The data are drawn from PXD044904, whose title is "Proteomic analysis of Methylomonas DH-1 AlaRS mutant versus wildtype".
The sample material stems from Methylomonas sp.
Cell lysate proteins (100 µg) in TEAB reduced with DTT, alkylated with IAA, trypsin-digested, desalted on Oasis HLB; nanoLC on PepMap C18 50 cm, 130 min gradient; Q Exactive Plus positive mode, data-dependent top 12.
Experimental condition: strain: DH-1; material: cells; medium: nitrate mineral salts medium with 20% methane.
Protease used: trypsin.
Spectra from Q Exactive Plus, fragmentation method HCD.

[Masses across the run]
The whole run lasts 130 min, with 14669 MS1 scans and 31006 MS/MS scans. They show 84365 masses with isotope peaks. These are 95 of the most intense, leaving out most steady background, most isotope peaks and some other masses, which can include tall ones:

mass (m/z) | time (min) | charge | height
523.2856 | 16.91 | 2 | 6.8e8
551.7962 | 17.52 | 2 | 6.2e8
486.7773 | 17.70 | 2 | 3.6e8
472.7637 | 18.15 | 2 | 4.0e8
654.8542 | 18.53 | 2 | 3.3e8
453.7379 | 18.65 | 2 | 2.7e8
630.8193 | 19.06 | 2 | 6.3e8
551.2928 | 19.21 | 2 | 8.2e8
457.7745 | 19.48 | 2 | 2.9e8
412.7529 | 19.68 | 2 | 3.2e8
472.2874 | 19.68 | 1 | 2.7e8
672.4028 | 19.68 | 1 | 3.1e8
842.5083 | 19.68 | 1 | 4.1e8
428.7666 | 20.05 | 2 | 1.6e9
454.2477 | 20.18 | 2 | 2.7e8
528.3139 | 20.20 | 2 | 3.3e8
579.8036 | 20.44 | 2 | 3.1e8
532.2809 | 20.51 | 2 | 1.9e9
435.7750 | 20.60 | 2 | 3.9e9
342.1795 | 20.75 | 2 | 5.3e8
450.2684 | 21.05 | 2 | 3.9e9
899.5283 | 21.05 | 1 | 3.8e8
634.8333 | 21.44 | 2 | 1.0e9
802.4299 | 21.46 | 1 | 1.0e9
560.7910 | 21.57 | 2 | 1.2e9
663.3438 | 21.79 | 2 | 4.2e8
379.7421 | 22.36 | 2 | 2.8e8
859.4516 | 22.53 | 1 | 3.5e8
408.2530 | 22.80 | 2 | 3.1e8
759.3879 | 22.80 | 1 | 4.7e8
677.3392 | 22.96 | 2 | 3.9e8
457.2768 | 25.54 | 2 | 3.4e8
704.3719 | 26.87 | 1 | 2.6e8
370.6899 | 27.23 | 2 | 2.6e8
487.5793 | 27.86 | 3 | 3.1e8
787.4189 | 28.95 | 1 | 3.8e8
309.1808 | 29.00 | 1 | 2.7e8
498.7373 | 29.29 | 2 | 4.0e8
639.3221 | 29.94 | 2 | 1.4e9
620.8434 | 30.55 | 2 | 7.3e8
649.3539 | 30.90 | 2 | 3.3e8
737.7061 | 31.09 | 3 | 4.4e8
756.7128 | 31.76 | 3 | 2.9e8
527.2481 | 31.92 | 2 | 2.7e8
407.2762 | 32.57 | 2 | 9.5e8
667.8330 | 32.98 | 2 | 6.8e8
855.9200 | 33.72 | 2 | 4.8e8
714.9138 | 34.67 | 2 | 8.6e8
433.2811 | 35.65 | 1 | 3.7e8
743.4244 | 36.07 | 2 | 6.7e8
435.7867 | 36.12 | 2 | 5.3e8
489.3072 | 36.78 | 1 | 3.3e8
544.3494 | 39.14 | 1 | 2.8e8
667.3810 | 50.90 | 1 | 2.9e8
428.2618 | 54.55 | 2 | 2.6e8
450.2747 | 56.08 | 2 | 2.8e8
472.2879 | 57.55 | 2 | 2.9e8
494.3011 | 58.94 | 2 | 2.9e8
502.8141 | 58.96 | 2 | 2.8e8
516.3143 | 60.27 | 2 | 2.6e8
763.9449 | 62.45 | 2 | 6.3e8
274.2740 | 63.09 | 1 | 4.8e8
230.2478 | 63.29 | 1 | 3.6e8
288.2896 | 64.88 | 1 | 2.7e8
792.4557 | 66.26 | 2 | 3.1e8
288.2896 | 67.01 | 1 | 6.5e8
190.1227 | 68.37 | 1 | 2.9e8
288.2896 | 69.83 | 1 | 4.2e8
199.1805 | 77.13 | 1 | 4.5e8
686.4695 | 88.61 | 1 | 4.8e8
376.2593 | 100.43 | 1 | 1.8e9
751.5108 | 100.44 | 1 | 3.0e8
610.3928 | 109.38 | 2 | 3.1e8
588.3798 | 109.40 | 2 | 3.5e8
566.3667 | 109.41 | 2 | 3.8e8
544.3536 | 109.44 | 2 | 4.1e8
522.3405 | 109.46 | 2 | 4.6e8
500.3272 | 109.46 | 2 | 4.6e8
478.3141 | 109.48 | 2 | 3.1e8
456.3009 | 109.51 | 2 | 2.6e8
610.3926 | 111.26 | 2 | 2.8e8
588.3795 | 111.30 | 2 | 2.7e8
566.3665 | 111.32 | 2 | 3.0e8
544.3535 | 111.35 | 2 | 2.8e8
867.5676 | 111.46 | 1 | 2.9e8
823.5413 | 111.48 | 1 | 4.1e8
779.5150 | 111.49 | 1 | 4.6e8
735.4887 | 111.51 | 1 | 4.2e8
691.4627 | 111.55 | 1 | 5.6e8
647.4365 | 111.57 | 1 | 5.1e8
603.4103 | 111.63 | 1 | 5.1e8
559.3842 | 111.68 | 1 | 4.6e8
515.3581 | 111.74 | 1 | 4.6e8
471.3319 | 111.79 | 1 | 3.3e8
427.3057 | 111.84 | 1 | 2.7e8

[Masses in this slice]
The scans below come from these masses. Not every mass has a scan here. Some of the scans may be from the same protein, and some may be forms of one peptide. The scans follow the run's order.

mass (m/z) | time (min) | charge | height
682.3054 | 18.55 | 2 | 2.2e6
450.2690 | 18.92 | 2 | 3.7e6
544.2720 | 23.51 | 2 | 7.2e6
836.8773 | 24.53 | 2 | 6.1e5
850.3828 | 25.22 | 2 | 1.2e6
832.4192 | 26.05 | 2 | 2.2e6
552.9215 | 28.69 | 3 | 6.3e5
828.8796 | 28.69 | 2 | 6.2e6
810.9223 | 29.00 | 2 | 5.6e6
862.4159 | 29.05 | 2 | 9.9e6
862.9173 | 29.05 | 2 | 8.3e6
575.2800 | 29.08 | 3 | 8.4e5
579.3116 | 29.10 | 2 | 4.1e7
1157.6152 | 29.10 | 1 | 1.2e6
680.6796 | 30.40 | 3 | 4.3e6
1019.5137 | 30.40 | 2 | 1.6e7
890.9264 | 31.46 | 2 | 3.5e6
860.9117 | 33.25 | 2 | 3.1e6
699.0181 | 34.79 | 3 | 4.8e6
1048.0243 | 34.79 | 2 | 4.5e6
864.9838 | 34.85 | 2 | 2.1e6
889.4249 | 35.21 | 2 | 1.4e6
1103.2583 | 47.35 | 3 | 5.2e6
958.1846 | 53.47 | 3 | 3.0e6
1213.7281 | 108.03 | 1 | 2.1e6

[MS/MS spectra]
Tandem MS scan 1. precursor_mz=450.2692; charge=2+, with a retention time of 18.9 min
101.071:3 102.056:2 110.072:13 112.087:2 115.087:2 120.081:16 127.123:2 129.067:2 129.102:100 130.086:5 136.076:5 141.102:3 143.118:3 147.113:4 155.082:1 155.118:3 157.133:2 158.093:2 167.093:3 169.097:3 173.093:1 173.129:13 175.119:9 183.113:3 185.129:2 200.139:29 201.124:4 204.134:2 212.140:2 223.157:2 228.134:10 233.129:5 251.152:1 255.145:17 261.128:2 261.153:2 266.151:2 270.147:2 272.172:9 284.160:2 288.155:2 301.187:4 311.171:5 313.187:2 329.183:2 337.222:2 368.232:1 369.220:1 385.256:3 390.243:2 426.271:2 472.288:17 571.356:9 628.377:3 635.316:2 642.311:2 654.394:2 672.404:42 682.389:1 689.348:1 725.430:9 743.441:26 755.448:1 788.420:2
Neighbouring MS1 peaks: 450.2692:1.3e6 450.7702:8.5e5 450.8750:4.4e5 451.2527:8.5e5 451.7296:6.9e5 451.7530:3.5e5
Assignments:
* 112.087 = immonium R-NH3
* 158.093 = y1-NH3
* 175.119 = y1
* 228.134 = y4-NH3^2
* 255.145 = y2-NH3
* 272.172 = y2
* 301.187 = a3
* 311.171 = b3-H2O
* 329.183 = b3
* 368.232 = y3-NH3
* 385.256 = y3
* 472.288 = y4
* 571.356 = y5
Ranking: {"TINVSIPR": "99%"}
Protein: SNF2 domain-containing protein (EDE11_10949, A0ABY2CM22, Methylomonas methanica)

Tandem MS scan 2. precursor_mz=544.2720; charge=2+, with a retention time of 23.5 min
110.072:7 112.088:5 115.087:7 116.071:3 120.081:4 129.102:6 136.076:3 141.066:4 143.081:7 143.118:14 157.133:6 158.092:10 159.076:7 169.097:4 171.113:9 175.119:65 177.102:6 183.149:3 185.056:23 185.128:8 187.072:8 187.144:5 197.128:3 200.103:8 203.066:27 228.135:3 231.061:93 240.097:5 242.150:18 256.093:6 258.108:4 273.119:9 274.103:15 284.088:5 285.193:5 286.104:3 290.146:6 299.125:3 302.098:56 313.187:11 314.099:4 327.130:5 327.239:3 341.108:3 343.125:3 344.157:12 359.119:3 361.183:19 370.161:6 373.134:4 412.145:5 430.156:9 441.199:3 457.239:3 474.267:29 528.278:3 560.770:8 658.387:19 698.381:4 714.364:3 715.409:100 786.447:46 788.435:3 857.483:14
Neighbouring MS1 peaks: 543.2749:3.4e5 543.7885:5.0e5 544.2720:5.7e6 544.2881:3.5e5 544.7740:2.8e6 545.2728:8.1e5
Assignments:
* 112.088 = immonium R-NH3
* 115.087 = int. AA-CO
* 143.081 = int. AA
* 143.118 = int. GL-CO
* 157.133 = int. LA-CO
* 158.092 = y1-NH3
* 159.076 = int. DA-CO
* 171.113 = int. GL
* 175.119 = y1
* 185.128 = int. LA
* 187.072 = int. DA
* 200.103 = int. AAG
* 203.066 = a2
* 231.061 = b2
* 242.150 = int. AGL
* 258.108 = int. DAA
* 273.119 = y2-NH3
* 274.103 = a3
* 284.088 = b3-H2O
* 290.146 = y2
* 302.098 = b3
* 313.187 = int. AAGL
* 344.157 = y3-NH3
* 361.183 = y3
* 373.134 = b4
* 412.145 = b5-H2O
* 430.156 = b5
* 457.239 = y4-NH3
* 474.267 = y4
* 528.278 = y5-NH3
* 658.387 = y6
* 698.381 = y7-NH3
* 715.409 = y7
* 786.447 = y8
* 857.483 = y9
Ranking: {"DDAAGLAIADR": "99%"}
Protein: a variant or close relative of Flagellin (A1507_07355, A0A177NQ72, Methylomonas koyamae)

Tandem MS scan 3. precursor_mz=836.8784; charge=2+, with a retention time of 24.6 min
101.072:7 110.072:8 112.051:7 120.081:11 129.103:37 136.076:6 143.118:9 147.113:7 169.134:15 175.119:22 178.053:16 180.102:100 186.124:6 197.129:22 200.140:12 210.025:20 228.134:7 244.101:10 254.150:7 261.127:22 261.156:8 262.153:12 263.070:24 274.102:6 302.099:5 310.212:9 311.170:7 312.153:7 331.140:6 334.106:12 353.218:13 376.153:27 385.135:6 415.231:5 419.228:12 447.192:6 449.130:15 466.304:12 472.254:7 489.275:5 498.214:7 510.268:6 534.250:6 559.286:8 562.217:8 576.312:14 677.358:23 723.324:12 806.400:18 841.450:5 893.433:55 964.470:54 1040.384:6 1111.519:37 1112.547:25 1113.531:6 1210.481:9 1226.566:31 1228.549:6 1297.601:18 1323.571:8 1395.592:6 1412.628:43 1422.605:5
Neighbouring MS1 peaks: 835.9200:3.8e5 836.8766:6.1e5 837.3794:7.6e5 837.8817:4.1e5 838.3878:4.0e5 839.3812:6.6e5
Assignments:
* 120.081 = immonium F
* 175.119 = y1
* 197.129 = b2-CH4SO
* 200.140 = int. NL-CO
* 228.134 = int. NL
* 261.127 = b2
* 262.153 = y2
* 263.070 = int. M[Oxidation]D
* 302.099 = int. DAD
* 312.153 = b3-CH4SO
* 334.106 = int. M[Oxidation]DA
* 376.153 = b3
* 447.192 = b4
* 472.254 = y4-NH3
* 489.275 = y4
* 559.286 = y5-NH3
* 562.217 = b5
* 576.312 = y5
* 677.358 = y6
* 806.400 = y7
* 893.433 = y8
* 964.470 = y9
* 1226.566 = y11
* 1297.601 = y12
* 1395.592 = y13-NH3
* 1412.628 = y13
Ranking: {"IM[Oxidation]DADFASETSNLSR": "99%"}
Protein: Flagellin (A1507_07355, A0A177NQ72, Methylomonas koyamae)

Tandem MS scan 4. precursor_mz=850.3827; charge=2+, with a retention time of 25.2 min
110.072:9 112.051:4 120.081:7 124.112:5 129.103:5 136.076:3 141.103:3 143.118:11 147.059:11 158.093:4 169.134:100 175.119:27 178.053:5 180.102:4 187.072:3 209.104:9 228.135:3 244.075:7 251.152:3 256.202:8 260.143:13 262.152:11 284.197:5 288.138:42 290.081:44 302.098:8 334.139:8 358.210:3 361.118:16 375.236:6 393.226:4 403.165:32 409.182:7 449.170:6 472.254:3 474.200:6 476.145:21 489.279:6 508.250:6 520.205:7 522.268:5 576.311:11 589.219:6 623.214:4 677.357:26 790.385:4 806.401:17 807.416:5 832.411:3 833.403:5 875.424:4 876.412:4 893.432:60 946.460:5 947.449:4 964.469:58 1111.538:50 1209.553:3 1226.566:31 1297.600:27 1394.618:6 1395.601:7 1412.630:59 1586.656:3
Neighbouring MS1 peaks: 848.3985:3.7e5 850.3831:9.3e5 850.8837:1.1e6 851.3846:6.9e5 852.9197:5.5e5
Assignments:
* 120.081 = immonium F
* 129.103 = a1
* 158.093 = y1-NH3
* 175.119 = y1
* 187.072 = int. DA
* 228.135 = int. NL
* 260.143 = a2
* 262.152 = y2
* 288.138 = b2
* 302.098 = int. DAD
* 334.139 = int. ADF
* 358.210 = y3-NH3
* 375.236 = y3
* 403.165 = b3
* 449.170 = int. DADF
* 472.254 = y4-NH3
* 474.200 = b4
* 489.279 = y4
* 576.311 = y5
* 677.357 = y6
* 806.401 = y7
* 875.424 = y8-H2O
* 876.412 = y8-NH3
* 893.432 = y8
* 946.460 = y9-H2O
* 947.449 = y9-NH3
* 964.469 = y9
* 1111.538 = y10
* 1226.566 = y11
* 1297.600 = y12
* 1394.618 = y13-H2O
* 1395.601 = y13-NH3
* 1412.630 = y13
Ranking: {"[Carbamyl]-IMDADFASETSNLSR": "40%"}
Protein: Flagellin (A1507_07355, A0A177NQ72, Methylomonas koyamae), if the peptide is right

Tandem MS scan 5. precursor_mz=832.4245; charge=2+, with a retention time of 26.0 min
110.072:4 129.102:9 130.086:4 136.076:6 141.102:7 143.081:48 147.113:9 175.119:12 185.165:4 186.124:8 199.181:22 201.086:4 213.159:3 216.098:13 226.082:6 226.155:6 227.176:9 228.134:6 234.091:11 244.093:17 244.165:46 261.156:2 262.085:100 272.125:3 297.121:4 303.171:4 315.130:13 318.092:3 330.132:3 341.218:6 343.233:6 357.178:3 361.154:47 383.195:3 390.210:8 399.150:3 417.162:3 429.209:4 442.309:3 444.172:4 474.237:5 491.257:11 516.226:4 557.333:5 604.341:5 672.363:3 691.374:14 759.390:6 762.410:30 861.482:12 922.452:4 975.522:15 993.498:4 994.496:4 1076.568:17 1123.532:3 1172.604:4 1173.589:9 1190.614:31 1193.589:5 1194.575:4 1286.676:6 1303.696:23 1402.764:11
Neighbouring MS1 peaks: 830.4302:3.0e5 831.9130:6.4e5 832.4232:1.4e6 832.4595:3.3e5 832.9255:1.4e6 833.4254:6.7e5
Assignments:
* 175.119 = y1
* 185.165 = int. VI-CO
* 213.159 = int. VI
* 216.098 = int. NT
* 228.134 = int. IN
* 234.091 = a2
* 262.085 = b2
* 361.154 = b3
* 390.210 = y3
* 429.209 = int. NTNV
* 474.237 = b4
* 491.257 = y4
* 604.341 = y5
* 691.374 = y6
* 762.410 = y7
* 861.482 = y8
* 975.522 = y9
* 1076.568 = y10
* 1172.604 = y11-H2O
* 1173.589 = b11
* 1190.614 = y11
* 1286.676 = y12-NH3
* 1303.696 = y12
* 1402.764 = y13
Ranking: {"[Carbamyl]-SMVINTNVASLTSQR": "85%"}
Protein: Flagellin (A1507_07355, A0A177NQ72, Methylomonas koyamae)

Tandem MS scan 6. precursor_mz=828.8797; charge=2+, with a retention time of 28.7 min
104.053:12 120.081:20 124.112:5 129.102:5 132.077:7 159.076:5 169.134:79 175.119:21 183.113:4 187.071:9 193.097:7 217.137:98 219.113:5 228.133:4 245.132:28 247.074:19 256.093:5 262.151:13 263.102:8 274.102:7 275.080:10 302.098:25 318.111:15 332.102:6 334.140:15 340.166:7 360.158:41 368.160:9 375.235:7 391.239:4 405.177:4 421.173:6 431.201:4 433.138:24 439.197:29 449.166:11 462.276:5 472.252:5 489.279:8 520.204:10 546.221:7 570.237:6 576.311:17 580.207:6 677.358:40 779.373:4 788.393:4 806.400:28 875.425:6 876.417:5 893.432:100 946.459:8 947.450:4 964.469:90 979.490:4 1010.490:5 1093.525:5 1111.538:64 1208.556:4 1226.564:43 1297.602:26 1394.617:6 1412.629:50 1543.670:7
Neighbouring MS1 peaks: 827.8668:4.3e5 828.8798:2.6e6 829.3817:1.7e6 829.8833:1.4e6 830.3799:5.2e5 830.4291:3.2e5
Compared with scan 3, the neutral mass is about 16.00 Da lighter. Shared peaks include that scan's y5, y6, y7, y8, y9, y11, y12 and y13. Moved by the same mass: that scan's b2 to 245.132, b3 to 360.158, b4 to 431.201, b5 to 546.221.
Assignments:
* 104.053 = immonium M
* 120.081 = immonium F
* 159.076 = int. AS
* 175.119 = y1
* 187.071 = int. DA
* 217.137 = a2
* 219.113 = int. FA
* 228.133 = int. NL
* 245.132 = b2
* 247.074 = int. MD
* 262.151 = y2
* 263.102 = int. DF
* 302.098 = int. DAD
* 318.111 = int. MDA
* 334.140 = int. ADF
* 360.158 = b3
* 375.235 = y3
* 405.177 = int. ADFA
* 421.173 = int. DFAS
* 431.201 = b4
* 433.138 = int. MDAD
* 449.166 = int. DADF
* 472.252 = y4-NH3
* 489.279 = y4
* 546.221 = b5
* 576.311 = y5
* 677.358 = y6
* 788.393 = y7-H2O
* 806.400 = y7
* 875.425 = y8-H2O
* 893.432 = y8
* 946.459 = y9-H2O
* 947.450 = y9-NH3
* 964.469 = y9
* 1093.525 = y10-H2O
* 1111.538 = y10
* 1208.556 = y11-H2O
* 1226.564 = y11
* 1297.602 = y12
* 1394.617 = y13-H2O
* 1412.629 = y13
* 1543.670 = y14
Ranking: {"IMDADFASETSNLSR": "99%"}
Protein: Flagellin (A1507_07355, A0A177NQ72, Methylomonas koyamae)

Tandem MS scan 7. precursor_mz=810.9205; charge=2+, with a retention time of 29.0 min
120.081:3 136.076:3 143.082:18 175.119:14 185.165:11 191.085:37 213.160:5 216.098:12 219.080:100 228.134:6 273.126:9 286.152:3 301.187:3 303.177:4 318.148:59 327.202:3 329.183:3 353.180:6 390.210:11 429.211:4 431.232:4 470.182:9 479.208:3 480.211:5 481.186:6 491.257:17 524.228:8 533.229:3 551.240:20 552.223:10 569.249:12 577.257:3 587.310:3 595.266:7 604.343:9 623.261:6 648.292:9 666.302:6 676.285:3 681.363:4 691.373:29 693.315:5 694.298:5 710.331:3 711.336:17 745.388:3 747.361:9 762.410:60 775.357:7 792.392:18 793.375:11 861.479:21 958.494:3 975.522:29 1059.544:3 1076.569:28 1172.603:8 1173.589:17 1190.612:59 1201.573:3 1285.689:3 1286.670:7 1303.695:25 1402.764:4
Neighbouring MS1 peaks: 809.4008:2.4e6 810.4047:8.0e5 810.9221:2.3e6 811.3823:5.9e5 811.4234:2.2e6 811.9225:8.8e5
Relative to scan 5, the neutral mass is about 43.01 Da lighter. Shared peaks include scan 5's y6, y7, y8, y9, y10, y11, y12 and y13. Moved by the same mass: that scan's b2 to 219.080, b3 to 318.148, b4 to 431.232.
Assignments:
* 175.119 = y1
* 185.165 = int. VI-CO
* 191.085 = a2
* 213.160 = int. VI
* 216.098 = int. NT
* 219.080 = b2
* 228.134 = int. IN
* 286.152 = y2-NH3
* 303.177 = y2
* 318.148 = b3
* 327.202 = int. VIN
* 329.183 = int. INT
* 390.210 = y3
* 429.211 = int. NTNV
* 431.232 = b4
* 491.257 = y4
* 587.310 = y5-NH3
* 604.343 = y5
* 691.373 = y6
* 745.388 = y7-NH3
* 762.410 = y7
* 861.479 = y8
* 958.494 = y9-NH3
* 975.522 = y9
* 1059.544 = y10-NH3
* 1076.569 = y10
* 1172.603 = y11-H2O
* 1173.589 = y11-NH3
* 1190.612 = y11
* 1285.689 = y12-H2O
* 1286.670 = y12-NH3
* 1303.695 = y12
* 1402.764 = y13
Ranking: {"SMVINTNVASLTSQR": "99%"}
Protein: Flagellin (A1507_07355, A0A177NQ72, Methylomonas koyamae)

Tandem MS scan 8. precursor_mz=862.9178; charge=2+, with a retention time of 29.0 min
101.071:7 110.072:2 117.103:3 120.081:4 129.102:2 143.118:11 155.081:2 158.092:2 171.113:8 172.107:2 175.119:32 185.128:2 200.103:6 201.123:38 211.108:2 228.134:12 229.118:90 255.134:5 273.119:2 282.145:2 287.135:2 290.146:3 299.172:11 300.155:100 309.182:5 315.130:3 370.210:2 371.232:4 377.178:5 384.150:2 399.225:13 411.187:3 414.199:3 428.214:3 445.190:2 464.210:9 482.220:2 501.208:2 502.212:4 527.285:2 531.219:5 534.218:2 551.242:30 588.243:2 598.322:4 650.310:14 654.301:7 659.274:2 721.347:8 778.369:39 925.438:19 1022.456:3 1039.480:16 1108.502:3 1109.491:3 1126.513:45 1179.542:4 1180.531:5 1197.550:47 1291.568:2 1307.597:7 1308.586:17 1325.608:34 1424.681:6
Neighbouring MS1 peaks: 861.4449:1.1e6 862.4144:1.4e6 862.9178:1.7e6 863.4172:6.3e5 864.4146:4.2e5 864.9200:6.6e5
Assignments:
* 101.071 = immonium Q
* 120.081 = immonium F
* 143.118 = int. AV-CO
* 158.092 = y1-NH3
* 171.113 = int. AV
* 172.107 = int. QA-CO
* 175.119 = y1
* 185.128 = int. LA
* 200.103 = int. QA
* 201.123 = a2
* 211.108 = b2-H2O
* 228.134 = int. VQ
* 229.118 = b2
* 273.119 = y2-NH3
* 282.145 = b3-H2O
* 287.135 = int. QAS
* 290.146 = y2
* 299.172 = int. AVQ
* 300.155 = b3
* 370.210 = int. AVQA
* 371.232 = a4
* 377.178 = y3
* 399.225 = b4
* 464.210 = y4
* 527.285 = b5
* 534.218 = y5-NH3
* 551.242 = y5
* 598.322 = b6
* 650.310 = y6
* 654.301 = y13-H2O^2
* 721.347 = y7
* 778.369 = y8
* 925.438 = y9
* 1022.456 = y10-NH3
* 1039.480 = y10
* 1108.502 = y11-H2O
* 1109.491 = y11-NH3
* 1126.513 = y11
* 1179.542 = y12-H2O
* 1180.531 = y12-NH3
* 1197.550 = y12
* 1307.597 = y13-H2O
* 1308.586 = y13-NH3
* 1325.608 = y13
* 1424.681 = y14
Ranking: {"DLAVQASNFGAVSSSDR via the M+1 peak": "99%"}
Protein: Flagellin (A1507_07355, A0A177NQ72, Methylomonas koyamae)

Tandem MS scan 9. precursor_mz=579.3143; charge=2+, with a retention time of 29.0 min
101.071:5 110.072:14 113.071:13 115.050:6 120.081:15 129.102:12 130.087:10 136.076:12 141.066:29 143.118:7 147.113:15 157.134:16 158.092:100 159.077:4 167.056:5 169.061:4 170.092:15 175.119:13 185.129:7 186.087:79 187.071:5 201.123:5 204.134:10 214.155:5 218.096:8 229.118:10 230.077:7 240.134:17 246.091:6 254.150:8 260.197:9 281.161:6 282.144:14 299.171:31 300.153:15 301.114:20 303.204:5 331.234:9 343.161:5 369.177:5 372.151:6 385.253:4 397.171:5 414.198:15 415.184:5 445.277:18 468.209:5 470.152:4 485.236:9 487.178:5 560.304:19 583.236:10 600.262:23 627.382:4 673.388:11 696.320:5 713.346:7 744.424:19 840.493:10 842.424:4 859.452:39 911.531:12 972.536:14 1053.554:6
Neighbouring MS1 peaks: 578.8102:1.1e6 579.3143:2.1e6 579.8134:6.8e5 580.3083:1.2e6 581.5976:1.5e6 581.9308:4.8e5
Assignments:
* 129.102 = y1-H2O
* 130.087 = y1-NH3
* 147.113 = y1
* 157.134 = int. AI-CO
* 158.092 = a2
* 159.077 = int. DA-CO
* 169.061 = b2-NH3
* 185.129 = int. AI
* 186.087 = b2
* 187.071 = int. DA
* 201.123 = int. ID-CO
* 229.118 = int. ID
* 230.077 = int. DN
* 260.197 = y2
* 281.161 = b3-H2O
* 282.144 = b3-NH3
* 299.171 = b3
* 300.153 = int. AID
* 301.114 = int. DNA
* 331.234 = y3
* 343.161 = int. IDN
* 397.171 = b4-NH3
* 414.198 = b4
* 415.184 = int. DAID
* 445.277 = y4
* 468.209 = b5-NH3
* 485.236 = b5
* 560.304 = y5
* 673.388 = y6
* 696.320 = b7-NH3
* 713.346 = b7
* 744.424 = y7
* 842.424 = y8-NH3
* 859.452 = y8
* 972.536 = y9
Ranking: {"NAIDAIDNAIK": "99%"}
Protein: Flagellin (A1507_07355, A0A177NQ72, Methylomonas koyamae)

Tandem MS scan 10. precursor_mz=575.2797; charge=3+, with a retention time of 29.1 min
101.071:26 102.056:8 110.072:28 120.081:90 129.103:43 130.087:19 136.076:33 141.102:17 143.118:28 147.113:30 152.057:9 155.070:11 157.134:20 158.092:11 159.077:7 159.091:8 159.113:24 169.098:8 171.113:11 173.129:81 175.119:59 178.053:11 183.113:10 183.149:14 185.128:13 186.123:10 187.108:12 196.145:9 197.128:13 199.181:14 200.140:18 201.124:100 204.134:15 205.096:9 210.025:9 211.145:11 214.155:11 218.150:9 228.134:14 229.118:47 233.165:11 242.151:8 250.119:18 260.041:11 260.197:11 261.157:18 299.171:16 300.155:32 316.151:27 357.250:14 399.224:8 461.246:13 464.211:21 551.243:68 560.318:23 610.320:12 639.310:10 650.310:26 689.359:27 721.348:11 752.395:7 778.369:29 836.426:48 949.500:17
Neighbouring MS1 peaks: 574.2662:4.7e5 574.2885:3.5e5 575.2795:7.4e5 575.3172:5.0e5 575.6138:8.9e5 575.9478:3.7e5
Assignments:
* 101.071 = immonium Q
* 120.081 = immonium F
* 158.092 = y1-NH3
* 175.119 = y1
* 201.124 = a2
* 228.134 = int. GAV
* 229.118 = b2
* 299.171 = int. AVQ
* 300.155 = b3
* 399.224 = b4
* 464.211 = y4
* 551.243 = y5
* 650.310 = y6
* 721.348 = y7
* 778.369 = y8
Ranking: {"DLAVQASNFGAVSSSDR": "99%"}
Protein: Flagellin (A1507_07355, A0A177NQ72, Methylomonas koyamae)

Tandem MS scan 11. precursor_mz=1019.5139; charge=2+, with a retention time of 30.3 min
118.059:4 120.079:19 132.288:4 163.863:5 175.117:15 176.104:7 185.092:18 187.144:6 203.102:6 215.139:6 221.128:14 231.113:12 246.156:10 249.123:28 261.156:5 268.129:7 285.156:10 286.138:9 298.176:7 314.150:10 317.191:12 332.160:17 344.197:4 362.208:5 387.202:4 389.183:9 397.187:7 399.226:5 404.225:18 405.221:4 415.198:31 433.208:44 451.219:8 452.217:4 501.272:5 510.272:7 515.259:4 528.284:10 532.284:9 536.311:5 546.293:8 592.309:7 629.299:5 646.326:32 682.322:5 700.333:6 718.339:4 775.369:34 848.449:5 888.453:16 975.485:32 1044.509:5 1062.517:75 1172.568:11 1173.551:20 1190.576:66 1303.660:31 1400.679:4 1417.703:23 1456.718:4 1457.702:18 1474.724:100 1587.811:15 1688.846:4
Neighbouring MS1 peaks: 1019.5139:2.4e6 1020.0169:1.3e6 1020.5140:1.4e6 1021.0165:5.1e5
Assignments:
* 120.079 = immonium F
* 175.117 = y1
* 185.092 = int. TT-H2O
* 187.144 = int. TI-CO
* 203.102 = int. TT
* 215.139 = int. TI
* 221.128 = a2
* 231.113 = b2-H2O
* 246.156 = y2
* 249.123 = b2
* 285.156 = int. IGN
* 317.191 = y3
* 332.160 = b3-H2O
* 387.202 = y4-NH3
* 404.225 = y4
* 433.208 = b4-H2O
* 451.219 = b4
* 515.259 = y5-NH3
* 532.284 = y5
* 546.293 = b5-H2O
* 629.299 = y6-NH3
* 646.326 = y6
* 718.339 = b7-NH3
* 775.369 = y7
* 848.449 = b8
* 888.453 = y8
* 975.485 = y9
* 1044.509 = y10-H2O
* 1062.517 = y10
* 1172.568 = y11-H2O
* 1173.551 = y11-NH3
* 1190.576 = y11
* 1303.660 = y12
* 1400.679 = y13-NH3
* 1417.703 = y13
* 1456.718 = y14-H2O
* 1457.702 = y14-NH3
* 1474.724 = y14
* 1587.811 = y15
* 1688.846 = y16
Ranking: {"FTTTIGNLQSSIENQSAAR": "99%"}
Protein: Flagellin (A1507_07355, A0A177NQ72, Methylomonas koyamae)

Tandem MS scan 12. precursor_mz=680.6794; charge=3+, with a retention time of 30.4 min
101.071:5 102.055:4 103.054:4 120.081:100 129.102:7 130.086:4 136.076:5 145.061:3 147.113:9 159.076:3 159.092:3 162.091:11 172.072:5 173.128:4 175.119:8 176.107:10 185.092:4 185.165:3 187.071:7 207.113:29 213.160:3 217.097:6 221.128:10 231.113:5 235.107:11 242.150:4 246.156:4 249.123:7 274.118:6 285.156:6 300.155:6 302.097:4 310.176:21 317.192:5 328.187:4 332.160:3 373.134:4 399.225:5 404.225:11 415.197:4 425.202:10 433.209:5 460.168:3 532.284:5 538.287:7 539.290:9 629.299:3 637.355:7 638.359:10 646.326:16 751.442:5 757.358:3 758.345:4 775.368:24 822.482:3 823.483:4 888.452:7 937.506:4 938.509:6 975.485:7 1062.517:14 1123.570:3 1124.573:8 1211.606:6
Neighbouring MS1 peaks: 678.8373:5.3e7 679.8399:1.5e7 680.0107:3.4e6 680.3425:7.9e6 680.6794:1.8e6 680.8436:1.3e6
Assignments:
* 101.071 = immonium Q
* 102.055 = immonium E
* 120.081 = immonium F
* 159.076 = int. SA
* 172.072 = int. GN
* 175.119 = y1
* 221.128 = a2
* 231.113 = b2-H2O
* 242.150 = int. LQ
* 246.156 = y2
* 249.123 = b2
* 285.156 = int. IGN
* 317.192 = y3
* 332.160 = b3-H2O
* 404.225 = y4
* 433.209 = b4-H2O
* 532.284 = y5
* 629.299 = y6-NH3
* 646.326 = y6
* 757.358 = y7-H2O
* 758.345 = y7-NH3
* 775.368 = y7
* 888.452 = y8
* 975.485 = y9
* 1062.517 = y10
Ranking: {"FTTTIGNLQSSIENQSAAR via the M+2 peak": "98%"}
Protein: Flagellin (A1507_07355, A0A177NQ72, Methylomonas koyamae)

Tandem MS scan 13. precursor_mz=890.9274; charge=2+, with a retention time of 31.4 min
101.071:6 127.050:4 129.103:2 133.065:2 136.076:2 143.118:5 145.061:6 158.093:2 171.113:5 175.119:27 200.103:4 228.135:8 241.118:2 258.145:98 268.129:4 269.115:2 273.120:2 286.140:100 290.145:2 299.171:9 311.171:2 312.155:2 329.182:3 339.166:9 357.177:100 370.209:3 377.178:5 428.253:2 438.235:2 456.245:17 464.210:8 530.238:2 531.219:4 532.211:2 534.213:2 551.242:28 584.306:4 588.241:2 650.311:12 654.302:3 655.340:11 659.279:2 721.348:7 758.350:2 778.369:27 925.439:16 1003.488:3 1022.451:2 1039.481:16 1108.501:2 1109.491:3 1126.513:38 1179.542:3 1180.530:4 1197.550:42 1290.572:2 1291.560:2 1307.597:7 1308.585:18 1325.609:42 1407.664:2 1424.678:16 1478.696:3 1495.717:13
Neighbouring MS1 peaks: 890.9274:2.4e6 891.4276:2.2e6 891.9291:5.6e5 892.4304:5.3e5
Compared with scan 10, this peptide measures about 57.02 Da heavier. Recurring here: scan 10's y1, y4, y5, y6, y7 and y8. Moved by the same mass: that scan's b2 to 286.140, b3 to 357.177, b4 to 456.245.
Assignments:
* 101.071 = immonium Q
* 143.118 = int. AV-CO
* 145.061 = a1
* 158.093 = y1-NH3
* 171.113 = int. AV
* 175.119 = y1
* 200.103 = int. QA
* 228.135 = int. VQ
* 258.145 = a2
* 268.129 = b2-H2O
* 273.120 = y2-NH3
* 286.140 = b2
* 290.145 = y2
* 299.171 = int. AVQ
* 329.182 = a3
* 339.166 = b3-H2O
* 357.177 = b3
* 370.209 = int. AVQA
* 377.178 = y3
* 428.253 = a4
* 438.235 = b4-H2O
* 456.245 = b4
* 464.210 = y4
* 534.213 = y5-NH3
* 551.242 = y5
* 584.306 = b5
* 650.311 = y6
* 654.302 = y13-H2O^2
* 655.340 = b6
* 721.348 = y7
* 778.369 = y8
* 925.439 = y9
* 1003.488 = b9
* 1022.451 = y10-NH3
* 1039.481 = y10
* 1108.501 = y11-H2O
* 1109.491 = y11-NH3
* 1126.513 = y11
* 1179.542 = y12-H2O
* 1180.530 = y12-NH3
* 1197.550 = y12
* 1307.597 = y13-H2O
* 1308.585 = y13-NH3
* 1325.609 = y13
* 1424.678 = y14
* 1478.696 = y15-NH3
* 1495.717 = y15
Ranking: {"[Carbamidomethyl]-DLAVQASNFGAVSSSDR": "55%", "D[Carbamidomethyl]LAVQASNFGAVSSSDR": "10%"}
Protein: Flagellin (A1507_07355, A0A177NQ72, Methylomonas koyamae), if the peptide is right

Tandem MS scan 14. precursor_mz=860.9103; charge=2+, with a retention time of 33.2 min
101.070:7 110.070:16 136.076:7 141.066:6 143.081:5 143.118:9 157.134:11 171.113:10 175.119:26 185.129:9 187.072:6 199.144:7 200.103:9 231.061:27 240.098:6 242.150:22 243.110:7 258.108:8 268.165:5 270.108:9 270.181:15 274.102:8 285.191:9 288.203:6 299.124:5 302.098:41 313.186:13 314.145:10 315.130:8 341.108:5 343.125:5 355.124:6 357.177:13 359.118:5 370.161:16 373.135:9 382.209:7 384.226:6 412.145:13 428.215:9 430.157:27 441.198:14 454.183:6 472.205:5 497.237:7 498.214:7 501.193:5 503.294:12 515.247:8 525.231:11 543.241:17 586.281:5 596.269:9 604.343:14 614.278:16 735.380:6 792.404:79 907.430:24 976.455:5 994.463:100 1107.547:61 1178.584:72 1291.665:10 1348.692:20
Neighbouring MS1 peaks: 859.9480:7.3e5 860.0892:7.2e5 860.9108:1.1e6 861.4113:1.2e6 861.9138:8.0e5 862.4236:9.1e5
Assignments:
* 101.070 = immonium Q
* 143.081 = int. AA
* 143.118 = int. GL-CO
* 157.134 = int. LA-CO
* 171.113 = int. GL
* 175.119 = y1
* 185.129 = int. LA
* 187.072 = int. DA
* 200.103 = int. AAG
* 231.061 = b2
* 242.150 = int. QI
* 258.108 = int. DAA
* 274.102 = a3
* 288.203 = y2
* 302.098 = b3
* 313.186 = int. AAGL
* 315.130 = int. DAAG
* 355.124 = b4-H2O
* 373.135 = b4
* 412.145 = b5-H2O
* 430.157 = b5
* 503.294 = y4
* 515.247 = a6
* 525.231 = b6-H2O
* 543.241 = b6
* 586.281 = a7
* 596.269 = b7-H2O
* 604.343 = y5
* 614.278 = b7
* 735.380 = y6
* 792.404 = y7
* 907.430 = y8
* 976.455 = y9-H2O
* 994.463 = y9
* 1107.547 = y10
* 1178.584 = y11
* 1291.665 = y12
* 1348.692 = y13
Ranking: {"DDAAGLAISDGMTSQIR": "99%"}
Protein: Flagellin (A1507_07355, A0A177NQ72, Methylomonas koyamae)

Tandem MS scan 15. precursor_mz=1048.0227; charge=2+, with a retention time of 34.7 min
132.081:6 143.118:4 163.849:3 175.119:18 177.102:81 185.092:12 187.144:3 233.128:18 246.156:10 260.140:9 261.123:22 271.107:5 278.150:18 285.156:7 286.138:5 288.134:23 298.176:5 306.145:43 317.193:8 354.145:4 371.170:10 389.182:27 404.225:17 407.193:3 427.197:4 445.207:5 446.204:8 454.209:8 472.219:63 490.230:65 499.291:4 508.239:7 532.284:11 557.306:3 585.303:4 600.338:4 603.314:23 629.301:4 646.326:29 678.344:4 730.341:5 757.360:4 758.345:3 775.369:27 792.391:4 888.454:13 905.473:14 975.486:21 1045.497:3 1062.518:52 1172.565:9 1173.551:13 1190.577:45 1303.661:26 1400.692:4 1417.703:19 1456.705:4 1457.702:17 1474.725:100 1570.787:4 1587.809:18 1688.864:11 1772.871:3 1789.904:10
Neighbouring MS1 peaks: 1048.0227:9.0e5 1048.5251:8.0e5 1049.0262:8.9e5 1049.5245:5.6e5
Against scan 11, this peptide measures about 57.02 Da heavier. Recurring here: scan 11's y9, y10, y11, y12, y13, y14, y15 and y16. Shifted by that mass: that scan's b2 to 306.145, b4 to 508.239, b8 to 905.473.
Assignments:
* 175.119 = y1
* 177.102 = a1
* 246.156 = y2
* 278.150 = a2
* 285.156 = int. IGN
* 288.134 = b2-H2O
* 306.145 = b2
* 317.193 = y3
* 389.182 = b3-H2O
* 404.225 = y4
* 407.193 = b3
* 490.230 = b4-H2O
* 508.239 = b4
* 532.284 = y5
* 603.314 = b5-H2O
* 629.301 = y6-NH3
* 646.326 = y6
* 678.344 = b6
* 757.360 = y7-H2O
* 758.345 = y7-NH3
* 775.369 = y7
* 792.391 = b7
* 888.454 = y8
* 905.473 = b8
* 975.486 = y9
* 1045.497 = y10-NH3
* 1062.518 = y10
* 1172.565 = y11-H2O
* 1173.551 = y11-NH3
* 1190.577 = y11
* 1303.661 = y12
* 1417.703 = y13
* 1456.705 = y14-H2O
* 1457.702 = y14-NH3
* 1474.725 = y14
* 1570.787 = y15-NH3
* 1587.809 = y15
* 1688.864 = y16
* 1772.871 = y17-NH3
* 1789.904 = y17
Ranking: {"[Carbamidomethyl]-FTTTIGNLQSSIENQSAAR": "70%"}
Protein: Flagellin (A1507_07355, A0A177NQ72, Methylomonas koyamae), if the peptide is right

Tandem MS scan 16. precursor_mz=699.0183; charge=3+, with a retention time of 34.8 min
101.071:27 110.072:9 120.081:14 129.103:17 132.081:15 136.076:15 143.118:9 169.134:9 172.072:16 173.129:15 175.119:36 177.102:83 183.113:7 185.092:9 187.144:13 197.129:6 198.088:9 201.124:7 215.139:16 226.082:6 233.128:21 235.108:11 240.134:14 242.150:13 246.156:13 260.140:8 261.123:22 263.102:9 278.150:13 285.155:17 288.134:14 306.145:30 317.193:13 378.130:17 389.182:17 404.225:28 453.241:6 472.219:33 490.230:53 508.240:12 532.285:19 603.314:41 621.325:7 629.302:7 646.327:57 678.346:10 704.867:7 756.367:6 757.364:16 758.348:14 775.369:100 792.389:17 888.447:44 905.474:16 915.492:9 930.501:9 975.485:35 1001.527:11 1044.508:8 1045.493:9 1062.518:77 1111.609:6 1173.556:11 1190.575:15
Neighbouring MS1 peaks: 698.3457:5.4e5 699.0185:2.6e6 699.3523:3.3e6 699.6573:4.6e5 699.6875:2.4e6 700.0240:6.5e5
Against scan 11, the neutral mass is about 57.02 Da heavier. The peaks in common include that scan's y4, y5, y6, y7, y8, y9, y10 and y11. Shifted by that mass: that scan's b2 to 306.145, b4 to 508.240, b8 to 905.474.
Assignments:
* 101.071 = immonium Q
* 120.081 = immonium F
* 172.072 = int. GN
* 173.129 = int. SI-CO
* 175.119 = y1
* 177.102 = a1
* 183.113 = int. SI-H2O
* 187.144 = int. TI-CO
* 197.129 = int. TI-H2O
* 201.124 = int. SI
* 215.139 = int. TI
* 242.150 = int. LQ
* 246.156 = y2
* 278.150 = a2
* 285.155 = int. IGN
* 288.134 = b2-H2O
* 306.145 = b2
* 317.193 = y3
* 389.182 = b3-H2O
* 404.225 = y4
* 490.230 = b4-H2O
* 508.240 = b4
* 532.285 = y5
* 603.314 = b5-H2O
* 621.325 = b5
* 629.302 = y6-NH3
* 646.327 = y6
* 678.346 = b6
* 757.364 = y7-H2O
* 758.348 = y7-NH3
* 775.369 = y7
* 792.389 = b7
* 888.447 = y8
* 905.474 = b8
* 975.485 = y9
* 1044.508 = y10-H2O
* 1045.493 = y10-NH3
* 1062.518 = y10
* 1173.556 = y11-NH3
* 1190.575 = y11
Ranking: {"[Carbamidomethyl]-FTTTIGNLQSSIENQSAAR": "70%"}
Protein: Flagellin (A1507_07355, A0A177NQ72, Methylomonas koyamae), if the peptide is right

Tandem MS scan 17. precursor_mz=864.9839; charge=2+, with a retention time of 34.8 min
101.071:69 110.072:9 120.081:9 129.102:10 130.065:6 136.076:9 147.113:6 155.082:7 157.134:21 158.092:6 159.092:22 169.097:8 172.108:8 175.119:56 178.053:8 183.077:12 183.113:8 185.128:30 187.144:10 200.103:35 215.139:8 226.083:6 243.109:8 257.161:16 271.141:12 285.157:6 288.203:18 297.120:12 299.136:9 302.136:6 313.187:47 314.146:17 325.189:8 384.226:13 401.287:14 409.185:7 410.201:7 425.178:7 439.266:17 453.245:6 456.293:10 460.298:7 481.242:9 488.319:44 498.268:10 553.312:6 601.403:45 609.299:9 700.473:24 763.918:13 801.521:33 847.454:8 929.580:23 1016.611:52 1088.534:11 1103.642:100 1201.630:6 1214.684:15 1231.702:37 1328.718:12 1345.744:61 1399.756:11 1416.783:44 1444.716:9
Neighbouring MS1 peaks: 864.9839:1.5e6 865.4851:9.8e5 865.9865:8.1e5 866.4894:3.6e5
Assignments:
* 101.071 = immonium Q
* 157.134 = a2
* 158.092 = y1-NH3
* 172.108 = int. AQ-CO
* 175.119 = y1
* 185.128 = b2
* 200.103 = int. AQ
* 243.109 = int. NQ
* 271.141 = int. AQA
* 288.203 = y2
* 313.187 = b3
* 314.146 = int. QAN
* 384.226 = b4
* 401.287 = y3
* 456.293 = y8-H2O^2
* 481.242 = b5-NH3
* 488.319 = y4
* 498.268 = b5
* 601.403 = y5
* 609.299 = b6-NH3
* 700.473 = y6
* 763.918 = y14-H2O^2
* 801.521 = y7
* 929.580 = y8
* 1016.611 = y9
* 1103.642 = y10
* 1214.684 = y11-NH3
* 1231.702 = y11
* 1328.718 = y12-NH3
* 1345.744 = y12
* 1399.756 = y13-NH3
* 1416.783 = y13
Ranking: {"LAQANQSSQTVLSLLR": "99%"}
Protein: Flagellin (A1507_07355, A0A177NQ72, Methylomonas koyamae)

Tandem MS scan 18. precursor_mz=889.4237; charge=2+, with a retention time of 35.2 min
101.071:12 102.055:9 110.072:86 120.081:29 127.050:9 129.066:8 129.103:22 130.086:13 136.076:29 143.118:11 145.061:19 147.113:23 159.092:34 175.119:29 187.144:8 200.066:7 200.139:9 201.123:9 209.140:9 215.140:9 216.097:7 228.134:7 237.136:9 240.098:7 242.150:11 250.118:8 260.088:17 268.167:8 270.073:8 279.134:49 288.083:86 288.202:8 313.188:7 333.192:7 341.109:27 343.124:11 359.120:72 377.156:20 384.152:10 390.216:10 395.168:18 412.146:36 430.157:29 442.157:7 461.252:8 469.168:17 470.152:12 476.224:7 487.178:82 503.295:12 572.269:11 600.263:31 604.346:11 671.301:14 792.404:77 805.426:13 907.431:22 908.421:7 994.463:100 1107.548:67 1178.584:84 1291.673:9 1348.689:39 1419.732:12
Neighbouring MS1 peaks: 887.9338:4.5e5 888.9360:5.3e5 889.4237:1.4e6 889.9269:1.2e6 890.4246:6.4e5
Assignments:
* 101.071 = immonium Q
* 129.066 = int. AG
* 145.061 = a1
* 175.119 = y1
* 201.123 = int. IS
* 216.097 = int. SQ
* 242.150 = int. QI
* 260.088 = a2
* 270.073 = b2-H2O
* 288.083 = b2
* 288.202 = y2
* 313.188 = int. AAGL
* 341.109 = b3-H2O
* 359.120 = b3
* 412.146 = b4-H2O
* 430.157 = b4
* 469.168 = b5-H2O
* 487.178 = b5
* 503.295 = y4
* 572.269 = a6
* 600.263 = b6
* 604.346 = y5
* 671.301 = b7
* 792.404 = y7
* 907.431 = y8
* 994.463 = y9
* 1107.548 = y10
* 1178.584 = y11
* 1291.673 = y12
* 1348.689 = y13
* 1419.732 = y14
Ranking: {"[Carbamidomethyl]-DDAAGLAISDGMTSQIR": "30%", "DD[Carbamidomethyl]AAGLAISDGMTSQIR": "25%", "D[Carbamidomethyl]DAAGLAISDGMTSQIR": "20%"}
Protein: Flagellin (A1507_07355, A0A177NQ72, Methylomonas koyamae), if the peptide is right

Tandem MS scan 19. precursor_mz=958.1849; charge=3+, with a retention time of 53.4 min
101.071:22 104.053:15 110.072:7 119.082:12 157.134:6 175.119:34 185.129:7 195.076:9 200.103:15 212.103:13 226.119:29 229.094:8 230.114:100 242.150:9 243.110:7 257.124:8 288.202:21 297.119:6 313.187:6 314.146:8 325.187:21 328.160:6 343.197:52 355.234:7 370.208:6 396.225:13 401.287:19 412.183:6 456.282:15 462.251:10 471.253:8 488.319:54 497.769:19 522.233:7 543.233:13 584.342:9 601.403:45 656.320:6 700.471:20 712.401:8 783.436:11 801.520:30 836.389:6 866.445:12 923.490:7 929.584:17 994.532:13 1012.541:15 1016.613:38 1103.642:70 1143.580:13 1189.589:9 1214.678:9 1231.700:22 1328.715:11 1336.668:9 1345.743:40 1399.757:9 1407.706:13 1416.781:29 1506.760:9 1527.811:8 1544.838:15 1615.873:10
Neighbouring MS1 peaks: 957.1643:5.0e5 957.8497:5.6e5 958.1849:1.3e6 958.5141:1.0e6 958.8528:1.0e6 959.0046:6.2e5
Assignments:
* 101.071 = immonium Q
* 104.053 = immonium M
* 157.134 = int. LA-CO
* 175.119 = y1
* 185.129 = int. LA
* 200.103 = int. QA
* 212.103 = b2-H2O
* 230.114 = b2
* 242.150 = int. QI
* 243.110 = int. NQ
* 257.124 = int. QQ
* 288.202 = y2
* 313.187 = int. LAQ
* 314.146 = int. QAN
* 325.187 = b3-H2O
* 328.160 = int. QQA
* 343.197 = b3
* 355.234 = int. QIL
* 370.208 = int. LQQ
* 401.287 = y3
* 456.282 = b4
* 488.319 = y4
* 584.342 = b5
* 601.403 = y5
* 700.471 = y6
* 712.401 = b6
* 783.436 = b7
* 801.520 = y7
* 923.490 = b9-H2O
* 929.584 = y8
* 994.532 = b10-H2O
* 1012.541 = b10
* 1016.613 = y9
* 1103.642 = y10
* 1143.580 = b11
* 1214.678 = y11-NH3
* 1231.700 = y11
* 1328.715 = y12-NH3
* 1345.743 = y12
* 1399.757 = y13-NH3
* 1416.781 = y13
* 1527.811 = y14-NH3
* 1544.838 = y14
* 1615.873 = y15
Ranking: {"TQILQQAGTAMLAQANQSSQTVLSLLR via the M+1 peak": "99%"}
Protein: Flagellin (A1507_07355, A0A177NQ72, Methylomonas koyamae)

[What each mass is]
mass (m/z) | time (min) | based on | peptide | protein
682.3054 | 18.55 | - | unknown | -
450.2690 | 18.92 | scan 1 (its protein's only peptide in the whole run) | TINVSIPR | SNF2 domain-containing protein (A0ABY2CM22) (rests on one peptide)
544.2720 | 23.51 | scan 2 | DDAAGLAIADR | a variant or close relative of Flagellin (A0A177NQ72)
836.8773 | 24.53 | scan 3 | IM[Oxidation]DADFASETSNLSR | Flagellin (A0A177NQ72)
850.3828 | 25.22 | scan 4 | [Carbamyl]-IMDADFASETSNLSR (only a guess) | Flagellin (A0A177NQ72), if the peptide is right
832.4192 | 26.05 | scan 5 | [Carbamyl]-SMVINTNVASLTSQR | Flagellin (A0A177NQ72)
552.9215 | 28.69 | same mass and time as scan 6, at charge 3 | IMDADFASETSNLSR | Flagellin (A0A177NQ72)
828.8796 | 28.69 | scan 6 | IMDADFASETSNLSR | Flagellin (A0A177NQ72)
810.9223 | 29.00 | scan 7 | SMVINTNVASLTSQR | Flagellin (A0A177NQ72)
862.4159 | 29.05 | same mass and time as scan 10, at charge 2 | DLAVQASNFGAVSSSDR | Flagellin (A0A177NQ72)
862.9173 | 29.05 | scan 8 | DLAVQASNFGAVSSSDR via the M+1 peak | Flagellin (A0A177NQ72)
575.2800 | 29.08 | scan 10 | DLAVQASNFGAVSSSDR | Flagellin (A0A177NQ72)
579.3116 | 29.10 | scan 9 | NAIDAIDNAIK | Flagellin (A0A177NQ72)
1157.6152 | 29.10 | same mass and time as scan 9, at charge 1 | NAIDAIDNAIK | Flagellin (A0A177NQ72)
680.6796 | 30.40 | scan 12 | FTTTIGNLQSSIENQSAAR via the M+2 peak | Flagellin (A0A177NQ72)
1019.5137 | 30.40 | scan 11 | FTTTIGNLQSSIENQSAAR | Flagellin (A0A177NQ72)
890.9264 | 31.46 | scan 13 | [Carbamidomethyl]-DLAVQASNFGAVSSSDR (uncertain) | Flagellin (A0A177NQ72), if the peptide is right
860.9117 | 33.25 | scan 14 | DDAAGLAISDGMTSQIR | Flagellin (A0A177NQ72)
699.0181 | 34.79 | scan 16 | [Carbamidomethyl]-FTTTIGNLQSSIENQSAAR (uncertain) | Flagellin (A0A177NQ72), if the peptide is right
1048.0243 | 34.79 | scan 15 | [Carbamidomethyl]-FTTTIGNLQSSIENQSAAR (uncertain) | Flagellin (A0A177NQ72), if the peptide is right
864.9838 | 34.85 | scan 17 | LAQANQSSQTVLSLLR | Flagellin (A0A177NQ72)
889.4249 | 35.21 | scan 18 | [Carbamidomethyl]-DDAAGLAISDGMTSQIR (only a guess) | Flagellin (A0A177NQ72), if the peptide is right
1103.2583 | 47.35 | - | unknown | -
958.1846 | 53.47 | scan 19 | TQILQQAGTAMLAQANQSSQTVLSLLR via the M+1 peak | Flagellin (A0A177NQ72)
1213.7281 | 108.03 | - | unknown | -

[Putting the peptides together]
- Scans 2, 3, 5, 6, 7, 8, 9, 10, 11, 12, 14, 17 and 19: 9 peptides of Flagellin (A1507_07355, A0A177NQ72, Methylomonas koyamae) or of its close relatives. Scans 4, 13, 15, 16 and 18 may belong here too.